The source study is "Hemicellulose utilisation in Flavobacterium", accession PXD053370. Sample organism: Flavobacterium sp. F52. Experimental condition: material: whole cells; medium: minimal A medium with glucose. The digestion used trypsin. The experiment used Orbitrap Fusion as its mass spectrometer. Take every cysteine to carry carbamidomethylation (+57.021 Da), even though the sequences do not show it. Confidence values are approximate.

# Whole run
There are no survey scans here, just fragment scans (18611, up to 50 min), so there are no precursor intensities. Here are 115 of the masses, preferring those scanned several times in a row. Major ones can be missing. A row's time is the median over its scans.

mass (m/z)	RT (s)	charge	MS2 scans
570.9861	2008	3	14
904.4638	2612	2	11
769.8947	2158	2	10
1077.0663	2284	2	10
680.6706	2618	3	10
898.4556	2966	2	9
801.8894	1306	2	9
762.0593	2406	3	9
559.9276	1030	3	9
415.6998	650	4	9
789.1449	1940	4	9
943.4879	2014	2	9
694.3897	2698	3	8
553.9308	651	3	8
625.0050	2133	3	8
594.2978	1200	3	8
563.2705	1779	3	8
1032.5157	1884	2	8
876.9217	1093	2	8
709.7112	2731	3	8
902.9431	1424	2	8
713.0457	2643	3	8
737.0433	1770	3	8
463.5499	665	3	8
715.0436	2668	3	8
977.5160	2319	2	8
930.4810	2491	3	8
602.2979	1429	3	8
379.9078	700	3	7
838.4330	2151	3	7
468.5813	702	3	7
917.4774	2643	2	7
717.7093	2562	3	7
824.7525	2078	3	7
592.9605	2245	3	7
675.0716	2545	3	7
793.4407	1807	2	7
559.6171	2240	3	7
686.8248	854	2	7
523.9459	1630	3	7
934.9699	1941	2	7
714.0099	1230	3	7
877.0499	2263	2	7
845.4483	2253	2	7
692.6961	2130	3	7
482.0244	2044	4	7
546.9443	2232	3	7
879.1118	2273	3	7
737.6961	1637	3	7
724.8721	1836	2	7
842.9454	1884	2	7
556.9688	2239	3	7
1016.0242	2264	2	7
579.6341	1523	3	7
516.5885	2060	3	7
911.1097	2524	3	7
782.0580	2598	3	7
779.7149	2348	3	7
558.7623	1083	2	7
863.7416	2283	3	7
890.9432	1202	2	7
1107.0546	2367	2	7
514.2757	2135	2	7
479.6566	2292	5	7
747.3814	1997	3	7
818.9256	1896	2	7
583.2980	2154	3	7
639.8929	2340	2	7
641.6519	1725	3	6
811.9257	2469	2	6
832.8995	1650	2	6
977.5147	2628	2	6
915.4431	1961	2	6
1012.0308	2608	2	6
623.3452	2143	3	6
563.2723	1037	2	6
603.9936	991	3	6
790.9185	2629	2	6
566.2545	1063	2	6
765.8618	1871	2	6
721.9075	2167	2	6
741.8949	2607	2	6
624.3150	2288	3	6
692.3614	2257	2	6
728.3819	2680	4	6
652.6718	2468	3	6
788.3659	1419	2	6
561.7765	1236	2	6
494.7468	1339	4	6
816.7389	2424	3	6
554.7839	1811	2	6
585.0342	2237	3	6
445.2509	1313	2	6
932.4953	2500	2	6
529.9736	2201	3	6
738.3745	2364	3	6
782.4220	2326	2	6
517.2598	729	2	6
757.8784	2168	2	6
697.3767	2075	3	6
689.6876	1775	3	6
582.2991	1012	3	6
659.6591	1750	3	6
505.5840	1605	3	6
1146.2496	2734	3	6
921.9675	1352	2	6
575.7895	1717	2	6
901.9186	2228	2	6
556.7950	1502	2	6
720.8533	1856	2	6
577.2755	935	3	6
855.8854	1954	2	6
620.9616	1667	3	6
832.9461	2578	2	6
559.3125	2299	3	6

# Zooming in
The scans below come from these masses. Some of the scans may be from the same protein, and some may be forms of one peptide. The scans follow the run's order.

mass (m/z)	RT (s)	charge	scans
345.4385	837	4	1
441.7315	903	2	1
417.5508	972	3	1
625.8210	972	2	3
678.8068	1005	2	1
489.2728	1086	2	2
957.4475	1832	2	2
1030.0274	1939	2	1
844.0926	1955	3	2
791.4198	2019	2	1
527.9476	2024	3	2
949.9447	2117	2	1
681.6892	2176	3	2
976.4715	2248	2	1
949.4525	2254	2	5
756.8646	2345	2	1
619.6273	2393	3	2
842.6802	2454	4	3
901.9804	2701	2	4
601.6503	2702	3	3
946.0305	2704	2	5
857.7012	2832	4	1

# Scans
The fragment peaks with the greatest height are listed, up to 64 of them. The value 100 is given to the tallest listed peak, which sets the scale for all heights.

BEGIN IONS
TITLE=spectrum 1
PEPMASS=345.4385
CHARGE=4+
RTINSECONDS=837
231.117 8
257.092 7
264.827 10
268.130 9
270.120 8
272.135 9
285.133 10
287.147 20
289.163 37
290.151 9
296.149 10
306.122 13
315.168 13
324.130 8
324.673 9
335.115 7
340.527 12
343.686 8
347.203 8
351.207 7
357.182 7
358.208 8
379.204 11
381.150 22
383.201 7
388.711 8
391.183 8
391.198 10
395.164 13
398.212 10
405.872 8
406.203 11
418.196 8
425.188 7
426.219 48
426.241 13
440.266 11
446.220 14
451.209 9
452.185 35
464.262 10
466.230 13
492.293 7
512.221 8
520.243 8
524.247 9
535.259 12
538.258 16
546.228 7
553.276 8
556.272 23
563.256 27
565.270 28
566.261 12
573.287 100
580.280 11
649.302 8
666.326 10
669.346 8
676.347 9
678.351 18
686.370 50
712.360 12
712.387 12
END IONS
Matches:
1. KGEHGALLFHNR: 99%
Peak labels: 272.135: y2-NH3, 285.133: FH internal, 287.147: y4^2+, 289.163: y2, 315.168: b3, 324.130: GEH internal, 343.686: y5^2+, 379.204: HGAL internal, 381.150: GEHG internal, 395.164: EHGA internal, 426.219: y3, 464.262: y8^2+, 563.256: b6-NH3, 573.287: y4, 580.280: b6, 669.346: y5-NH3, 676.347: b7-NH3, 686.370: y5

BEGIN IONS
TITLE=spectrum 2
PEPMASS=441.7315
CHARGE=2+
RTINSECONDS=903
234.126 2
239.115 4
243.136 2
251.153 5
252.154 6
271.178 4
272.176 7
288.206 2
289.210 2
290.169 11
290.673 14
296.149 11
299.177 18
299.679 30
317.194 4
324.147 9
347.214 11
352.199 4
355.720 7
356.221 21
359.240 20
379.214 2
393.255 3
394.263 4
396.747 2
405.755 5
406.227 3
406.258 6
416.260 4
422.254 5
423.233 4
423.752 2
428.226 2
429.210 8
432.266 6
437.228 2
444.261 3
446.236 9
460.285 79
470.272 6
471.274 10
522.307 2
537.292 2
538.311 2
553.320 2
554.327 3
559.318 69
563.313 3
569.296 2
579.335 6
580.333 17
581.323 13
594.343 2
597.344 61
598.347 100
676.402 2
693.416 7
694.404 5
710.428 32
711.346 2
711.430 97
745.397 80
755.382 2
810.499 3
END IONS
Matches:
1. HWIEAAR: 95%
Peak labels: 296.149: a2, 317.194: y3, 324.147: b2, 428.226: y4-H2O, 429.210: y4-NH3, 437.228: b3, 446.236: y4, 559.318: y5, 745.397: y6
Likely co-fragmented peptide: AVLHTALR [z=2] - 359.240: y3, 460.285: y4, 597.344: y5, 710.428: y6

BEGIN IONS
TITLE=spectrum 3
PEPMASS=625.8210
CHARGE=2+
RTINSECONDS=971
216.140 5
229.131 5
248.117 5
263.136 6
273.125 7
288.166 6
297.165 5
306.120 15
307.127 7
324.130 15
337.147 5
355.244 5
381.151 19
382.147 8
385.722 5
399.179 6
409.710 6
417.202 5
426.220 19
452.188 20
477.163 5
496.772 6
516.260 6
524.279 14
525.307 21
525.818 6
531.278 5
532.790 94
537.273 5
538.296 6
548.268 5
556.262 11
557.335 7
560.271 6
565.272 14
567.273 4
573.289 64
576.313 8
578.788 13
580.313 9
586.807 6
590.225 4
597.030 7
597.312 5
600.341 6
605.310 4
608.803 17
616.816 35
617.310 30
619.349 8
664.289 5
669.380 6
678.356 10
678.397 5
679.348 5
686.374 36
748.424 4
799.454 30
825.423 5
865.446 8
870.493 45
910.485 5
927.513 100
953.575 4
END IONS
Relative to scan 1, this peptide measures about 128.10 Da lighter. Recurring here: scan 1's y3, y4 and y5. Moved by the same mass: scan 1's b6 to 452.188 (b5 here).
Matches:
1. GEHGALLFHNR: 99%
Peak labels: 306.120: b3-H2O, 324.130: b3, 381.151: b4, 399.179: FHN internal, 426.220: y3, 452.188: b5, 524.279: y9-NH3^2+, 532.790: y9^2+, 537.273: a6, 556.262: y4-NH3, 565.272: b6, 573.289: y4, 597.312: y10^2+, 616.816: precursor-H2O^2+, 617.310: precursor-NH3^2+, 678.356: b7, 686.374: y5, 799.454: y6, 825.423: b8, 870.493: y7, 910.485: y8-NH3, 927.513: y8

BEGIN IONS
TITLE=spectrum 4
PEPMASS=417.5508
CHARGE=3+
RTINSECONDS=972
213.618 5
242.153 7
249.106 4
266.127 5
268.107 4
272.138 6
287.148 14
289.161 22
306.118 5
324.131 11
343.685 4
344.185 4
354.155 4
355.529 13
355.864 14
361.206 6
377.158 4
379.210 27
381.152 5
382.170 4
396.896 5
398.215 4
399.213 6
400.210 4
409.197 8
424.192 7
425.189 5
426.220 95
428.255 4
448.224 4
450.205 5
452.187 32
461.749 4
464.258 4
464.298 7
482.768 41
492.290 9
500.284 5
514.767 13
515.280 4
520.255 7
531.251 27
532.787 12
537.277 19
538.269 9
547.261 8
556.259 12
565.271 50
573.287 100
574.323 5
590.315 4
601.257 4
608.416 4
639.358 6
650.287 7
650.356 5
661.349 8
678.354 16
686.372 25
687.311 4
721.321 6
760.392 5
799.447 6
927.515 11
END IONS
The same neutral mass as scan 3, at another charge and at about the same time. Shared peaks include that scan's b6, b7, y3, y4, y5, y6, y8 and y9^2+.
Matches:
1. GEHGALLFHNR: 99%
Peak labels: 213.618: y3^2+, 272.138: y2-NH3, 287.148: y4^2+, 289.161: y2, 306.118: b3-H2O, 324.131: b3, 343.685: y5^2+, 355.529: y9^3+, 355.864: y9^3+ 13C, 379.210: HGAL internal, 381.152: b4, 398.215: LFH internal, 409.197: y3-NH3, 424.192: a5, 426.220: y3, 452.187: b5, 464.258: y8^2+, 532.787: y9^2+, 537.277: a6, 547.261: b6-H2O, 556.259: y4-NH3, 565.271: b6, 573.287: y4, 650.356: a7, 678.354: b7, 686.372: y5, 799.447: y6, 927.515: y8

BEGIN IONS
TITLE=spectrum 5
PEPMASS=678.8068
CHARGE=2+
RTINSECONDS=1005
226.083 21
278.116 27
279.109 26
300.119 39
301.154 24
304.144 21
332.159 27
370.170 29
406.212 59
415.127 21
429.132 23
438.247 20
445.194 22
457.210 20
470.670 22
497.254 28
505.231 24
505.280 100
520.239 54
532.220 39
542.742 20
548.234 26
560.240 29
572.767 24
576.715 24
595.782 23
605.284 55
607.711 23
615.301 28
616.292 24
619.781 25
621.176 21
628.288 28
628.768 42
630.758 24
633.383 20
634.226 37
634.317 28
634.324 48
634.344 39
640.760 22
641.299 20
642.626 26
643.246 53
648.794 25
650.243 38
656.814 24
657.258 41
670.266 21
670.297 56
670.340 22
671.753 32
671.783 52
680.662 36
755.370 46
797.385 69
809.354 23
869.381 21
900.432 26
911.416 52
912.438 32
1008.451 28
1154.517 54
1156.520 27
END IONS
Matches:
1. TTDQNYEVMQK: 99%
Peak labels: 300.119: b3-H2O, 406.212: y3, 505.280: y4, 520.239: y8^2+, 560.240: b5, 619.781: y10-NH3^2+, 628.288: y10^2+, 634.324: y5, 670.297: precursor-NH3^2+, 797.385: y6, 911.416: y7, 1154.517: y9

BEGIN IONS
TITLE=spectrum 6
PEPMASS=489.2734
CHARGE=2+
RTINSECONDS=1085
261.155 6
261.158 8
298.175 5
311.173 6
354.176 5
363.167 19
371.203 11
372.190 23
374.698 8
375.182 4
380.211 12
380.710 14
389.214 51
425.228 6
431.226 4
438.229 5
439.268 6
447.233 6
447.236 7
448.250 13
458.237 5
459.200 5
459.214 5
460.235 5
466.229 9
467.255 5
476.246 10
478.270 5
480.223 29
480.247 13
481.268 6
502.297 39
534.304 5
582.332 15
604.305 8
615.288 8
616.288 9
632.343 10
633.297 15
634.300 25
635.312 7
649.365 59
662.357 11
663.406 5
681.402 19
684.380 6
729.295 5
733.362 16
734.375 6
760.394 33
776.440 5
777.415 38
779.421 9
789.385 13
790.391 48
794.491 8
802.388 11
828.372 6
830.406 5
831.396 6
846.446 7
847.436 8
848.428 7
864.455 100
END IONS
Matches:
1. ISQFIQNK: 99%
Peak labels: 261.155: y2, 261.158: FI internal, 311.173: b3-H2O, 363.167: SQF internal, 371.203: y3-H2O, 372.190: y3-NH3, 389.214: y3, 458.237: b4-H2O, 476.246: b4, 502.297: y4, 632.343: y5-NH3, 649.365: y5, 760.394: y6-NH3, 777.415: y6, 846.446: y7-H2O, 847.436: y7-NH3, 864.455: y7

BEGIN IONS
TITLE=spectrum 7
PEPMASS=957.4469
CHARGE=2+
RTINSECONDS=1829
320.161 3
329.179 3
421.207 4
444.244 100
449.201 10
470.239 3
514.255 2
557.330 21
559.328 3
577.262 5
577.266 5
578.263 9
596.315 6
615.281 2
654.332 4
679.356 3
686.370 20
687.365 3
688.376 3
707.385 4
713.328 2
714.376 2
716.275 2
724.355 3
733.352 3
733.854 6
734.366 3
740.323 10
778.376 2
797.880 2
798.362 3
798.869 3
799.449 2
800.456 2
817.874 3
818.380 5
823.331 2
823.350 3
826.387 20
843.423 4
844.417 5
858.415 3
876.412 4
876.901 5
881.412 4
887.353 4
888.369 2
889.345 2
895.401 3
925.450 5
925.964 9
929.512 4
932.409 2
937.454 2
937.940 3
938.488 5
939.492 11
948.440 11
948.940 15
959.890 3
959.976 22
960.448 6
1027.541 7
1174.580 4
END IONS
Matches:
1. YVGEQYM(ox)NNIELPEAK: 99%
Peak labels: 320.161: b3, 329.179: y3-H2O, 421.207: a4, 444.244: y4, 449.201: b4, 557.330: y5, 577.262: b5, 686.370: y6, 724.355: y12-H2O^2+, 733.352: y12^2+, 733.854: y12^2+ 13C, 740.323: b6, 797.880: y13^2+, 799.449: y7, 800.456: y7 13C, 817.874: y14-NH3^2+, 818.380: y14-NH3^2+ 13C, 826.387: y14^2+, 887.353: b7, 925.450: precursor-CH4SO^2+, 948.440: precursor-H2O^2+, 948.940: precursor-NH3^2+, 1027.541: y9, 1174.580: y10

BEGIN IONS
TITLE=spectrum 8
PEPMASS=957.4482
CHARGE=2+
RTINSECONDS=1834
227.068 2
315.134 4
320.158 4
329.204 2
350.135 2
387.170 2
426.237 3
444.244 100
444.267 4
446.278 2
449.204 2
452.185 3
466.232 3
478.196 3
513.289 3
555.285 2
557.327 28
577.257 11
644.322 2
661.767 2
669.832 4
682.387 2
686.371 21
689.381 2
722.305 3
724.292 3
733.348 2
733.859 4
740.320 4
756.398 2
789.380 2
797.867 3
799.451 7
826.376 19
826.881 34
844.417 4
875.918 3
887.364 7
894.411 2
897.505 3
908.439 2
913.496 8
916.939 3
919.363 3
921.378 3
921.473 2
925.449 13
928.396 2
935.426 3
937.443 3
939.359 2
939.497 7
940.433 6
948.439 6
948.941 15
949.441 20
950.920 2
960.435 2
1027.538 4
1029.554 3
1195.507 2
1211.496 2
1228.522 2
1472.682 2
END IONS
The same precursor as scan 7 and at about the same time. Recurring here: scan 7's y4, y5, y6, y7, y9, y12^2+, y13^2+ and y14^2+.
Matches:
1. YVGEQYM(ox)NNIELPEAK: 99%
Peak labels: 320.158: b3, 426.237: y4-H2O, 444.244: y4, 449.204: b4, 557.327: y5, 577.257: b5, 686.371: y6, 722.305: b6-H2O, 733.348: y12^2+, 740.320: b6, 797.867: y13^2+, 799.451: y7, 826.376: y14^2+, 826.881: y14^2+ 13C, 875.918: y15^2+, 887.364: b7, 913.496: y8, 925.449: precursor-CH4SO^2+, 948.439: precursor-H2O^2+, 948.941: precursor-NH3^2+, 949.441: precursor-NH3^2+ 13C, 1027.538: y9, 1211.496: b10-NH3, 1228.522: b10

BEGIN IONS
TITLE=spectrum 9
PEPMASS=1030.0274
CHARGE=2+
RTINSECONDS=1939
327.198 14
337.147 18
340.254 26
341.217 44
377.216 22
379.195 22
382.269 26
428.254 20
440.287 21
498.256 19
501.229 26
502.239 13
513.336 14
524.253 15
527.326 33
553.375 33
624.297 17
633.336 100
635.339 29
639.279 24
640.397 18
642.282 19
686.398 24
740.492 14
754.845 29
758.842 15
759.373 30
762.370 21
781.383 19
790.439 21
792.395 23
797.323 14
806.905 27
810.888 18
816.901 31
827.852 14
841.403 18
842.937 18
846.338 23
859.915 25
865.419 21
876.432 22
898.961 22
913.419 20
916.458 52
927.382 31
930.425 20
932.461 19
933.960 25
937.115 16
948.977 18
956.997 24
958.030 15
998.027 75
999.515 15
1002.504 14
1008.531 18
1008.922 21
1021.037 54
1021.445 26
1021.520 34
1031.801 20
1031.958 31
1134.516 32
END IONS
Matches:
1. NILVIGSEVHSTGLDM(ox)TTR: 90%
Peak labels: 341.217: b3, 377.216: y3, 440.287: b4, 524.253: y4, 553.375: b5, 639.279: y5, 859.915: y16^2+, 916.458: y17^2+, 933.960: b18-H2O^2+, 998.027: precursor-CH4SO^2+, 1021.037: precursor-H2O^2+, 1021.520: precursor-NH3^2+, 1134.516: y10

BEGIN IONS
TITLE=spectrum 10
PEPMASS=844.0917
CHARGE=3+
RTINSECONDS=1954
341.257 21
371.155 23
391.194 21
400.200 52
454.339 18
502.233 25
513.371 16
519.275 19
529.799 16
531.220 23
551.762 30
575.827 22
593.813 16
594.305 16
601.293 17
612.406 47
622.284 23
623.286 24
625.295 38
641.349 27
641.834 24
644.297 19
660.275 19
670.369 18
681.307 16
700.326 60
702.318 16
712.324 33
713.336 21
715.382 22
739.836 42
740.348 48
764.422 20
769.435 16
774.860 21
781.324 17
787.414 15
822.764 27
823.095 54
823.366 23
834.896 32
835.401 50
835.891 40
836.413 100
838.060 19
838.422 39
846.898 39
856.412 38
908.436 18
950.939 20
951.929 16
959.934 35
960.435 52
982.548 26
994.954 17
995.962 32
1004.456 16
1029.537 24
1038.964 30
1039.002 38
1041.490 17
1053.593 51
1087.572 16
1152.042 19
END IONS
Matches: unidentified

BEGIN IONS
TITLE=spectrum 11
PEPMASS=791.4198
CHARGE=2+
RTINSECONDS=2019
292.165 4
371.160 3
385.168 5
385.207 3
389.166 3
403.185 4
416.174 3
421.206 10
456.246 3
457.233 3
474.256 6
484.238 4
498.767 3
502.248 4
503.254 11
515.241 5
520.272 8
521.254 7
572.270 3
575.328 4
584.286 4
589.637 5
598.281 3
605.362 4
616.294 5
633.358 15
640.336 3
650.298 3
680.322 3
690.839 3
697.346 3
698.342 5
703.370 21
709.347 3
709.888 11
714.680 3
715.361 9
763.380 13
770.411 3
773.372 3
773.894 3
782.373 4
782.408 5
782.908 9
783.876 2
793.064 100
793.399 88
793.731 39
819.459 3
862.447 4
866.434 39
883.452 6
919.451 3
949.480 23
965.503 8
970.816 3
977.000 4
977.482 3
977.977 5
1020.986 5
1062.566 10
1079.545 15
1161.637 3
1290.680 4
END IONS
Matches:
1. YKEVLSVLESATDK: 99%
Peak labels: 292.165: b2, 389.166: ESAT internal, 421.206: b3, 503.254: b4-NH3, 520.272: b4, 521.254: y5, 605.362: a5, 633.358: b5, 650.298: y6, 703.370: b6-NH3, 709.888: y13^2+, 763.380: y7, 782.408: precursor-H2O^2+, 782.908: precursor-NH3^2+, 819.459: b7, 862.447: y8, 949.480: y9, 1062.566: y10, 1161.637: y11, 1290.680: y12

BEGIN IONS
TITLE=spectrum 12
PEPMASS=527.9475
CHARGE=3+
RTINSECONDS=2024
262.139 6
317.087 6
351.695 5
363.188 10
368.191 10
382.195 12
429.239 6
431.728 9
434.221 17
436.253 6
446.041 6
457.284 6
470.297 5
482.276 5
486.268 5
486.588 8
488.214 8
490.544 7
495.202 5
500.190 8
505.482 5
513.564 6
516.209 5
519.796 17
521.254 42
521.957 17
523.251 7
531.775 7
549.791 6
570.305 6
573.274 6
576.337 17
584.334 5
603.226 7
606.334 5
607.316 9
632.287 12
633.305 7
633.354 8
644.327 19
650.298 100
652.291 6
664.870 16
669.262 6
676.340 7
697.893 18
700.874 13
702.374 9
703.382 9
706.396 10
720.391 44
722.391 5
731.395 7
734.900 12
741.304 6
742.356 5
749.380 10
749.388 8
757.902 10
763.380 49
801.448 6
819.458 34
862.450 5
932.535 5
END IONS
The same neutral mass as scan 11, in a different charge state and at about the same time. Recurring here: that scan's b5, b7, y5, y6, y7 and y8.
Matches:
1. YKEVLSVLESATDK: 99%
Peak labels: 262.139: y2, 351.695: b6-H2O^2+, 363.188: y3, 382.195: y7^2+, 431.728: y8^2+, 434.221: y4, 470.297: KEVL internal, 521.254: y5, 632.287: y6-H2O, 633.354: b5, 650.298: y6, 702.374: b6-H2O, 720.391: b6, 763.380: y7, 801.448: b7-H2O, 819.458: b7, 862.450: y8, 932.535: b8

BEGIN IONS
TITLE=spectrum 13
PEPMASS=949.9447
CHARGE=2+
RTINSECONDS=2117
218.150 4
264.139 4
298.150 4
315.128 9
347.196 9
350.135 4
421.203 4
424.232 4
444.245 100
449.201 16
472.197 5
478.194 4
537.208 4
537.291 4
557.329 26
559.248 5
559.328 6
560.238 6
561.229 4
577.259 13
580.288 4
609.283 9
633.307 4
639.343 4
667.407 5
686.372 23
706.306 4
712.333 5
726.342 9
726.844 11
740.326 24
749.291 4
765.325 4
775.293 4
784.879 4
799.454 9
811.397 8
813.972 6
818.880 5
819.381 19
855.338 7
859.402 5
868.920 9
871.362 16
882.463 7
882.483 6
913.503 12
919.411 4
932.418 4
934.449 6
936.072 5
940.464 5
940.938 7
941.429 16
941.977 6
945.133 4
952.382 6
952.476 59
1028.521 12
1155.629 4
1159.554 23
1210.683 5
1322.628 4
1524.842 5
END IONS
Compared with scan 7, the neutral mass is about 15.00 Da lighter. Recurring here: that scan's b4, b5, b6, y4, y5, y6 and y7. Moved by the same mass, divided by the ion's charge: scan 7's y10 to 1159.554, y14^2+ to 818.880.
Matches:
1. YVGEQYMN(deam)NIELPEAK: 90%
2. YVGEQYMNN(deam)IELPEAK: 5%
The site of the modification is ambiguous.
Peak labels, assuming the first: 218.150: y2, 315.128: GEQ internal, 347.196: y3, 444.245: y4, 449.201: b4, 478.194: GEQY internal, 557.329: y5, 559.248: b5-H2O, 560.238: b5-NH3, 577.259: b5, 580.288: y10^2+, 686.372: y6, 712.333: a6, 740.326: b6, 799.454: y7, 818.880: y14^2+, 859.402: y15-H2O^2+, 871.362: b7, 913.503: y8, 940.938: precursor-H2O^2+, 941.429: precursor-NH3^2+, 1028.521: y9, 1159.554: y10, 1322.628: y11

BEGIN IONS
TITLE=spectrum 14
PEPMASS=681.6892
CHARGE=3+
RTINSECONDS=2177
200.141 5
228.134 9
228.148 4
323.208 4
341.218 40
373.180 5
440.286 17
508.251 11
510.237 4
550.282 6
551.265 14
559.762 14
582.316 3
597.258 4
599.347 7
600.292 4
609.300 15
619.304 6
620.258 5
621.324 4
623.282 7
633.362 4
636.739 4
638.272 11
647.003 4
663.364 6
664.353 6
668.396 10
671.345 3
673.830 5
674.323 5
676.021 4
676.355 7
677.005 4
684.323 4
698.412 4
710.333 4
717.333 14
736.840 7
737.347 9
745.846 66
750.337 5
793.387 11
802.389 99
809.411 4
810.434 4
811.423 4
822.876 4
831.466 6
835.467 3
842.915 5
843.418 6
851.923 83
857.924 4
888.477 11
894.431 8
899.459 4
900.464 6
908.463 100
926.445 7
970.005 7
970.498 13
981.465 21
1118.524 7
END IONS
Compared with scan 9, the neutral mass is about 15.99 Da lighter. Recurring here: scan 9's b3 and b4. Moved by the same mass, divided by the ion's charge: that scan's y4 to 508.251, y5 to 623.282, y10 to 1118.524, y16^2+ to 851.923, y17^2+ to 908.463.
Matches:
1. NILVIGSEVHSTGLDMTTR: 99%
Peak labels: 200.141: a2, 228.134: b2, 323.208: b3-H2O, 341.218: b3, 440.286: b4, 508.251: y4, 559.762: y10^2+, 600.292: y11-H2O^2+, 609.300: y11^2+, 623.282: y5, 676.021: precursor-NH3^3+, 676.355: precursor-NH3^3+ 13C, 717.333: y13^2+, 736.840: y14-H2O^2+, 737.347: y14-H2O^2+ 13C, 745.846: y14^2+, 793.387: y7, 802.389: y15^2+, 842.915: y16-H2O^2+, 843.418: y16-NH3^2+, 851.923: y16^2+, 894.431: y8, 899.459: y17-H2O^2+, 908.463: y17^2+, 981.465: y9, 1118.524: y10

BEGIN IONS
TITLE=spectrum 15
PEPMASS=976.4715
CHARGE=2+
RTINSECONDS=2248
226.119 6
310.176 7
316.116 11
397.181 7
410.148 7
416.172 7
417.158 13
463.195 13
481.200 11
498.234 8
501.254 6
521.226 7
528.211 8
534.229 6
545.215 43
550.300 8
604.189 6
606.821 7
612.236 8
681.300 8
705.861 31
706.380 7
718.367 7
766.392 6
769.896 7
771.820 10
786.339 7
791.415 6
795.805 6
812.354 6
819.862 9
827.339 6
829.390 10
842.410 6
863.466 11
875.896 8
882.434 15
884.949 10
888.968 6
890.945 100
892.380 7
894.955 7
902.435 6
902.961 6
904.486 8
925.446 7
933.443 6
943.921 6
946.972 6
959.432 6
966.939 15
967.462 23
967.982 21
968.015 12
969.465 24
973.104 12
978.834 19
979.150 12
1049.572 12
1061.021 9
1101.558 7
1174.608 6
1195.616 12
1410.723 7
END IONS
Matches:
1. GNPQTMQSLTQYDDIIK: 90%
Peak labels: 397.181: b4, 481.200: b5-NH3, 498.234: b5, 612.236: b6-NH3, 766.392: y6, 827.339: b8-NH3, 842.410: y14^2+, 882.434: y15-NH3^2+, 890.945: y15^2+, 967.462: precursor-H2O^2+, 1195.616: y10

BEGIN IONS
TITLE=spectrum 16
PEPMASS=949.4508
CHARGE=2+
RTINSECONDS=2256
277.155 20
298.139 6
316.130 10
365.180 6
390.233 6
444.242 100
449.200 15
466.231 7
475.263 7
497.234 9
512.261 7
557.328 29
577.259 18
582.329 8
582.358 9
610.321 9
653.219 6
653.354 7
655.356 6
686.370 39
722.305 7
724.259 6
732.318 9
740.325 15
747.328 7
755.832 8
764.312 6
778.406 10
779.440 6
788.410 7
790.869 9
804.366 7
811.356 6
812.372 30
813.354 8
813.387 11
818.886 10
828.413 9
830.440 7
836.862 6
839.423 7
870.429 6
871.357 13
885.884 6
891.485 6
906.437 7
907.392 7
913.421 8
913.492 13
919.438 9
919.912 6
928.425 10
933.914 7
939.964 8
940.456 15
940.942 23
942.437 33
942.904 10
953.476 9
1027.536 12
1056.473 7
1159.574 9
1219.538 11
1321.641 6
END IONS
Relative to scan 13, the neutral mass is about 0.99 Da lighter. Shared peaks include that scan's b4, b5, b6, b7, y4, y5, y6 and y8. Moved by the same mass: scan 13's y9 to 1027.536, y11 to 1321.641.
Matches:
1. YVGEQYMNNIELPEAK: 99%
Peak labels: 298.139: PEA internal, 444.242: y4, 449.200: b4, 557.328: y5, 577.259: b5, 686.370: y6, 722.305: b6-H2O, 740.325: b6, 871.357: b7, 913.492: y8, 940.456: precursor-H2O^2+, 940.942: precursor-NH3^2+, 1027.536: y9, 1321.641: y11

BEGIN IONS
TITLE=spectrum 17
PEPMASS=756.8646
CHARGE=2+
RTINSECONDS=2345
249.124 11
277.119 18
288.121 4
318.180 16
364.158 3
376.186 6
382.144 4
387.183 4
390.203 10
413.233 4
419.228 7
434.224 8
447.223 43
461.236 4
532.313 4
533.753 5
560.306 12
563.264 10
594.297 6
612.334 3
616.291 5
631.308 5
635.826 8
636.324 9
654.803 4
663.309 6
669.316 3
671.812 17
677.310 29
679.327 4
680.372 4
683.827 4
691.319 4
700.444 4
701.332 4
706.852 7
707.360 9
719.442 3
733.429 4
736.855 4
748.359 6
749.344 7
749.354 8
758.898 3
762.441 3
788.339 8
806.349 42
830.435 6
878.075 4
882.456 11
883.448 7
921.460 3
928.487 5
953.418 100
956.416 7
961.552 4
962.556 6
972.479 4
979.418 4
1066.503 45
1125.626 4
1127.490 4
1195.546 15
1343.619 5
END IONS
Matches:
1. AVFEIFENETDAK: 99%
Peak labels: 249.124: FE-CO internal, 277.119: FE internal, 288.121: TDA internal, 318.180: b3, 376.186: VFE internal, 390.203: FEI internal, 419.228: a4, 434.224: y4, 447.223: b4, 532.313: a5, 533.753: y9^2+, 560.306: b5, 563.264: y5, 671.812: y11^2+, 677.310: y6, 788.339: y7-H2O, 806.349: y7, 953.418: y8, 1066.503: y9, 1195.546: y10

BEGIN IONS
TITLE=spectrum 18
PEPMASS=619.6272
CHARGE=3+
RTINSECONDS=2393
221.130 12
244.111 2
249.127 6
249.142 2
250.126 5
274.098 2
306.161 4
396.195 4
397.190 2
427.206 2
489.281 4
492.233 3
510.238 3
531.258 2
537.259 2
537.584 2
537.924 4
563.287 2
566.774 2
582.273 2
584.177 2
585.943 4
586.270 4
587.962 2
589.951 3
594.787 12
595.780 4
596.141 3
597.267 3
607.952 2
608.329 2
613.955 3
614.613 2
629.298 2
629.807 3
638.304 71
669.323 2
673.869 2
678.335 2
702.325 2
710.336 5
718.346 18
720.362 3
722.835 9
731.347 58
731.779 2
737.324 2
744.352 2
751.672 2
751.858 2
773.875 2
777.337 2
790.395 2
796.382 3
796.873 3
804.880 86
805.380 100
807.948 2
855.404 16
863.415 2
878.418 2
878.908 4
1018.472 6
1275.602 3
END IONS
Matches:
1. TFFWSGLYHNDLNSR: 99%
Peak labels: 221.130: a2, 249.127: b2, 396.195: b3, 489.281: y4, 582.273: b4, 585.943: y14^3+, 586.270: y10-NH3^2+, 594.787: y10^2+, 613.955: precursor-NH3^3+, 629.298: y11-H2O^2+, 638.304: y11^2+, 718.346: y6, 722.835: y12-NH3^2+, 731.347: y12^2+, 796.382: y13-NH3^2+, 804.880: y13^2+, 805.380: y13^2+ 13C, 855.404: y7, 878.418: y14^2+, 1018.472: y8, 1275.602: y11

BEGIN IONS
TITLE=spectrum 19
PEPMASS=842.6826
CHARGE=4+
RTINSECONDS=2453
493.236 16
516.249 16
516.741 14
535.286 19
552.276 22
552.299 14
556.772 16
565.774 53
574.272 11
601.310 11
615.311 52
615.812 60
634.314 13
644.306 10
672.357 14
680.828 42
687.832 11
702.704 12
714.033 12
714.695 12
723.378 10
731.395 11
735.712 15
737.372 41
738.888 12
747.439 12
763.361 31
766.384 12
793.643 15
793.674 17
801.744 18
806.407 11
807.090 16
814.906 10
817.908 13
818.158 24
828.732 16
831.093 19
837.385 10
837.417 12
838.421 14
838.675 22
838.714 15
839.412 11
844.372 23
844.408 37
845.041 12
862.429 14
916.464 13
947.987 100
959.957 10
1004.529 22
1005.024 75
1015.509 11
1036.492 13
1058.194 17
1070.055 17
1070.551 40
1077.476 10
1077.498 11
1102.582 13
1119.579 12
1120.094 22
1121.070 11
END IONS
Matches:
1. VPQNYKDADVVMLGNLHPLVQSSVLDQMEK: 90%
Peak labels: 516.249: b9^2+, 556.772: b10-H2O^2+, 565.774: b10^2+, 574.272: y10-NH3^2+, 615.311: b11^2+, 615.812: b11^2+ 13C, 680.828: b12^2+, 737.372: b13^2+, 763.361: y6, 807.090: b22^3+, 817.908: y29^4+, 818.158: y29^4+ 13C, 838.421: precursor-NH3^4+, 838.675: precursor-NH3^4+ 13C, 844.408: y7-H2O, 862.429: y7, 916.464: b8, 947.987: b17^2+, 1004.529: y18^2+, 1036.492: y9, 1070.055: y19^2+, 1070.551: y19^2+ 13C, 1102.582: b20^2+, 1119.579: y20^2+

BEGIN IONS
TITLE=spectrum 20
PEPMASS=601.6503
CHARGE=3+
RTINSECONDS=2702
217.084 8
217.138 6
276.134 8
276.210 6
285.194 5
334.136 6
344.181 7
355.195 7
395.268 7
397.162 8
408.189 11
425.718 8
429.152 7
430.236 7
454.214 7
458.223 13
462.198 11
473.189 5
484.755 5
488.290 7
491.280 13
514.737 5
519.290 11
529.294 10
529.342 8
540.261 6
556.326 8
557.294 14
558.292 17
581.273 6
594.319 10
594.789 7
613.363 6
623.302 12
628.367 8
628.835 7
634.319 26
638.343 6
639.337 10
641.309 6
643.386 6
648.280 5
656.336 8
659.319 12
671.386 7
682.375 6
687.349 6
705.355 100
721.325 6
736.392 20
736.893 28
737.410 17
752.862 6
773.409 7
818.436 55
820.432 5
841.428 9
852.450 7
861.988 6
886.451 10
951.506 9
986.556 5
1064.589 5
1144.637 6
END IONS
Matches:
1. DTLVTELNVLADFQPK: 90%
Peak labels: 217.084: b2, 344.181: y6-H2O^2+, 355.195: y3-NH3, 458.223: TELN internal, 462.198: ADFQ internal, 519.290: y4, 628.835: y11-NH3^2+, 634.319: y5, 641.309: b6-H2O, 659.319: b6, 687.349: y6-H2O, 705.355: y6, 737.410: y13^2+, 818.436: y7, 886.451: b8, 1144.637: y10

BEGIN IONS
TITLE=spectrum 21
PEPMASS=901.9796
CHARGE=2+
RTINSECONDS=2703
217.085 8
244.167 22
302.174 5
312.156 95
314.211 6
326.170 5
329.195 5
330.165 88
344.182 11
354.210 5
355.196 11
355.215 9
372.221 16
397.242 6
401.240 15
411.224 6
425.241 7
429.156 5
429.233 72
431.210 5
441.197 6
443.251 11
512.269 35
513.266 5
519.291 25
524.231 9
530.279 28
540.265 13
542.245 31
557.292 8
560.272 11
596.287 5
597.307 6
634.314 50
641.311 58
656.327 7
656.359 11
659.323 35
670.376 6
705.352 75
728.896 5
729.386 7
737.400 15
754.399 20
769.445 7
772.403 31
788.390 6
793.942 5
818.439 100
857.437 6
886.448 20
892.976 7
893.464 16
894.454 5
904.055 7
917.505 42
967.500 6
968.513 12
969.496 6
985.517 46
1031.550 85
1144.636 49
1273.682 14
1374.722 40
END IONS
Same neutral mass as scan 20, in a different charge state and at about the same time. Shared peaks include that scan's b6, b8, y4, y5, y6, y7, y10 and y13^2+.
Matches:
1. DTLVTELNVLADFQPK: 99%
Peak labels: 217.085: b2, 244.167: y2, 302.174: a3, 312.156: b3-H2O, 326.170: TEL-H2O internal, 330.165: b3, 344.182: TEL internal, 354.210: y3-H2O, 355.196: y3-NH3, 372.221: y3, 401.240: a4, 411.224: b4-H2O, 429.233: b4, 443.251: LVTE internal, 512.269: b5-H2O, 519.291: y4, 530.279: b5, 634.314: y5, 641.311: b6-H2O, 659.323: b6, 705.352: y6, 728.896: y13-NH3^2+, 737.400: y13^2+, 754.399: b7-H2O, 772.403: b7, 793.942: y14^2+, 818.439: y7, 886.448: b8, 892.976: precursor-H2O^2+, 893.464: precursor-NH3^2+, 917.505: y8, 967.500: b9-H2O, 985.517: b9, 1031.550: y9, 1144.636: y10, 1273.682: y11, 1374.722: y12

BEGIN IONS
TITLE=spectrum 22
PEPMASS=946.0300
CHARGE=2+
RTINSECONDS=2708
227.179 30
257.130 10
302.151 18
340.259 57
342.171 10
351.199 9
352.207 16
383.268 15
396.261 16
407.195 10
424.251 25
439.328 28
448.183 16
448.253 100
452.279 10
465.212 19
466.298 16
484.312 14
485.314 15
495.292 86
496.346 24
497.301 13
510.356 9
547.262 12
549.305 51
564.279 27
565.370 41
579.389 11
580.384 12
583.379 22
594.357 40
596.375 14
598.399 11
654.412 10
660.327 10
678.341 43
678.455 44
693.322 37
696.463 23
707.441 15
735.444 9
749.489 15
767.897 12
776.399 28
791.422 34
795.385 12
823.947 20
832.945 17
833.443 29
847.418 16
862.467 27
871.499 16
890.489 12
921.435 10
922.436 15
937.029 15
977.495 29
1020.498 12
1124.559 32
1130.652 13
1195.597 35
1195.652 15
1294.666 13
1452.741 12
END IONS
Matches:
1. LLIVGTVAFDAIETPFGK: 99%
Peak labels: 227.179: b2, 302.151: PFG internal, 340.259: b3, 351.199: y3, 439.328: b4, 448.253: y4, 496.346: b5, 549.305: y5, 579.389: b6-H2O, 660.327: y6-H2O, 678.341: y6, 678.455: b7-H2O, 696.463: b7, 749.489: b8-H2O, 767.897: y15-NH3^2+, 776.399: y15^2+, 791.422: y7, 823.947: y16-H2O^2+, 832.945: y16^2+, 833.443: y16^2+ 13C, 862.467: y8, 937.029: precursor-H2O^2+, 977.495: y9, 1124.559: y10, 1195.597: y11, 1294.666: y12, 1452.741: y14

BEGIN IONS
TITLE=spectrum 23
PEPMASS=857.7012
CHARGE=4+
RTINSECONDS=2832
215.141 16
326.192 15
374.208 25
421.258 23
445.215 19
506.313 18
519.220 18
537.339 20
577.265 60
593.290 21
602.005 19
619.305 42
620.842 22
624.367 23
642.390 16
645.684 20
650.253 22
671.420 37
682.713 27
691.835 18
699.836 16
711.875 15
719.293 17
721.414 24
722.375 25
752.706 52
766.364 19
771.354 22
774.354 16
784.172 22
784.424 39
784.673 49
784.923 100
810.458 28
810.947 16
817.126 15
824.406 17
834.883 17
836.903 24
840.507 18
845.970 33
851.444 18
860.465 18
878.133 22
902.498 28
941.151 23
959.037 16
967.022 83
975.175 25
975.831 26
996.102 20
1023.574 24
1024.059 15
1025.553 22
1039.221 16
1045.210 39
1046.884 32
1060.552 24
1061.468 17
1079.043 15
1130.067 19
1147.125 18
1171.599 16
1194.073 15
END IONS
Matches:
1. FFPLFEEASSNLIELASNLHEAVNLPLKER: 90%
Peak labels: 602.005: y16^3+, 642.390: y5, 682.713: y18^3+, 810.458: y14^2+, 845.970: y15^2+, 902.498: y16^2+, 967.022: y17^2+, 975.175: y26^3+, 1023.574: y18^2+, 1045.210: y28^3+

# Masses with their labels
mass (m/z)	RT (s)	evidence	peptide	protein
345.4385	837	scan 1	KGEHGALLFHNR	Ribokinase-like domain-containing protein (A0A444W232)
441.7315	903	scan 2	HWIEAAR	menA
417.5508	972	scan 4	GEHGALLFHNR	Ribokinase-like domain-containing protein (A0A444W232)
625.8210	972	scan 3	GEHGALLFHNR	Ribokinase-like domain-containing protein (A0A444W232)
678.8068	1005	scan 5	TTDQNYEVMQK	Dihydropteroate synthase (A0ABY0LJ40)
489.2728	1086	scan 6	ISQFIQNK	Beta-ketoacyl-[acyl-carrier-protein] synthase III (A0AAC9GIB4)
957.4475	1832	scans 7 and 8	YVGEQYM(ox)NNIELPEAK	-
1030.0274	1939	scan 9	NILVIGSEVHSTGLDM(ox)TTR	Beta-ketoacyl-[acyl-carrier-protein] synthase III (A0AAC9GIB4)
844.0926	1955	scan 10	no label	-
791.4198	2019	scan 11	YKEVLSVLESATDK	Phosphate transport regulator related to PhoU (A0A1G5DR99)
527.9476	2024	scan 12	YKEVLSVLESATDK	Phosphate transport regulator related to PhoU (A0A1G5DR99)
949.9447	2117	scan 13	YVGEQYMN(deam)NIELPEAK (site uncertain)	-
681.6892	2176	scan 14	NILVIGSEVHSTGLDMTTR	Beta-ketoacyl-[acyl-carrier-protein] synthase III (A0AAC9GIB4)
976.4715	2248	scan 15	GNPQTMQSLTQYDDIIK	Dihydropteroate synthase (A0ABY0LJ40)
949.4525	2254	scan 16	YVGEQYMNNIELPEAK	-
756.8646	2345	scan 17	AVFEIFENETDAK	Phosphate transport regulator related to PhoU (A0A1G5DR99)
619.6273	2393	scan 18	TFFWSGLYHNDLNSR	Ribokinase-like domain-containing protein (A0A444W232)
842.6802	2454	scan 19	VPQNYKDADVVMLGNLHPLVQSSVLDQMEK	Ribokinase-like domain-containing protein (A0A444W232)
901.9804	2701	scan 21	DTLVTELNVLADFQPK	Ribokinase-like domain-containing protein (A0A444W232)
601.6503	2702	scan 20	DTLVTELNVLADFQPK	Ribokinase-like domain-containing protein (A0A444W232)
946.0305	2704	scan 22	LLIVGTVAFDAIETPFGK	Ribokinase-like domain-containing protein (A0A444W232)
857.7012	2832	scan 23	FFPLFEEASSNLIELASNLHEAVNLPLKER	Phosphate transport regulator related to PhoU (A0A1G5DR99)

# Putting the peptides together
- Scans 1, 3, 4, 18, 19, 20, 21 and 22: 6 peptides of Ribokinase-like domain-containing protein (NU08_0731, A0A444W232, Flavobacterium anhuiense). These scans cover residues 4-21, 80-140 and 206-217 of its 307 residues.
- Scans 5 and 15: 2 peptides of Dihydropteroate synthase (SAMN02927916_1195, A0ABY0LJ40, Flavobacterium anhuiense). These scans cover residues 145-161 and 193-203 of its 275 residues.
- Scans 6, 9 and 14: 2 peptides of Beta-ketoacyl-[acyl-carrier-protein] synthase III (fabH_3, A0AAC9GIB4, Flavobacterium anhuiense). These scans cover residues 135-153 and 268-275 of its 335 residues.
- Scans 11, 12, 17 and 23: 3 peptides of Phosphate transport regulator related to PhoU (BB050_00069, A0A1G5DR99, Flavobacterium anhuiense). These scans cover residues 17-46, 168-180 and 185-198 of its 214 residues.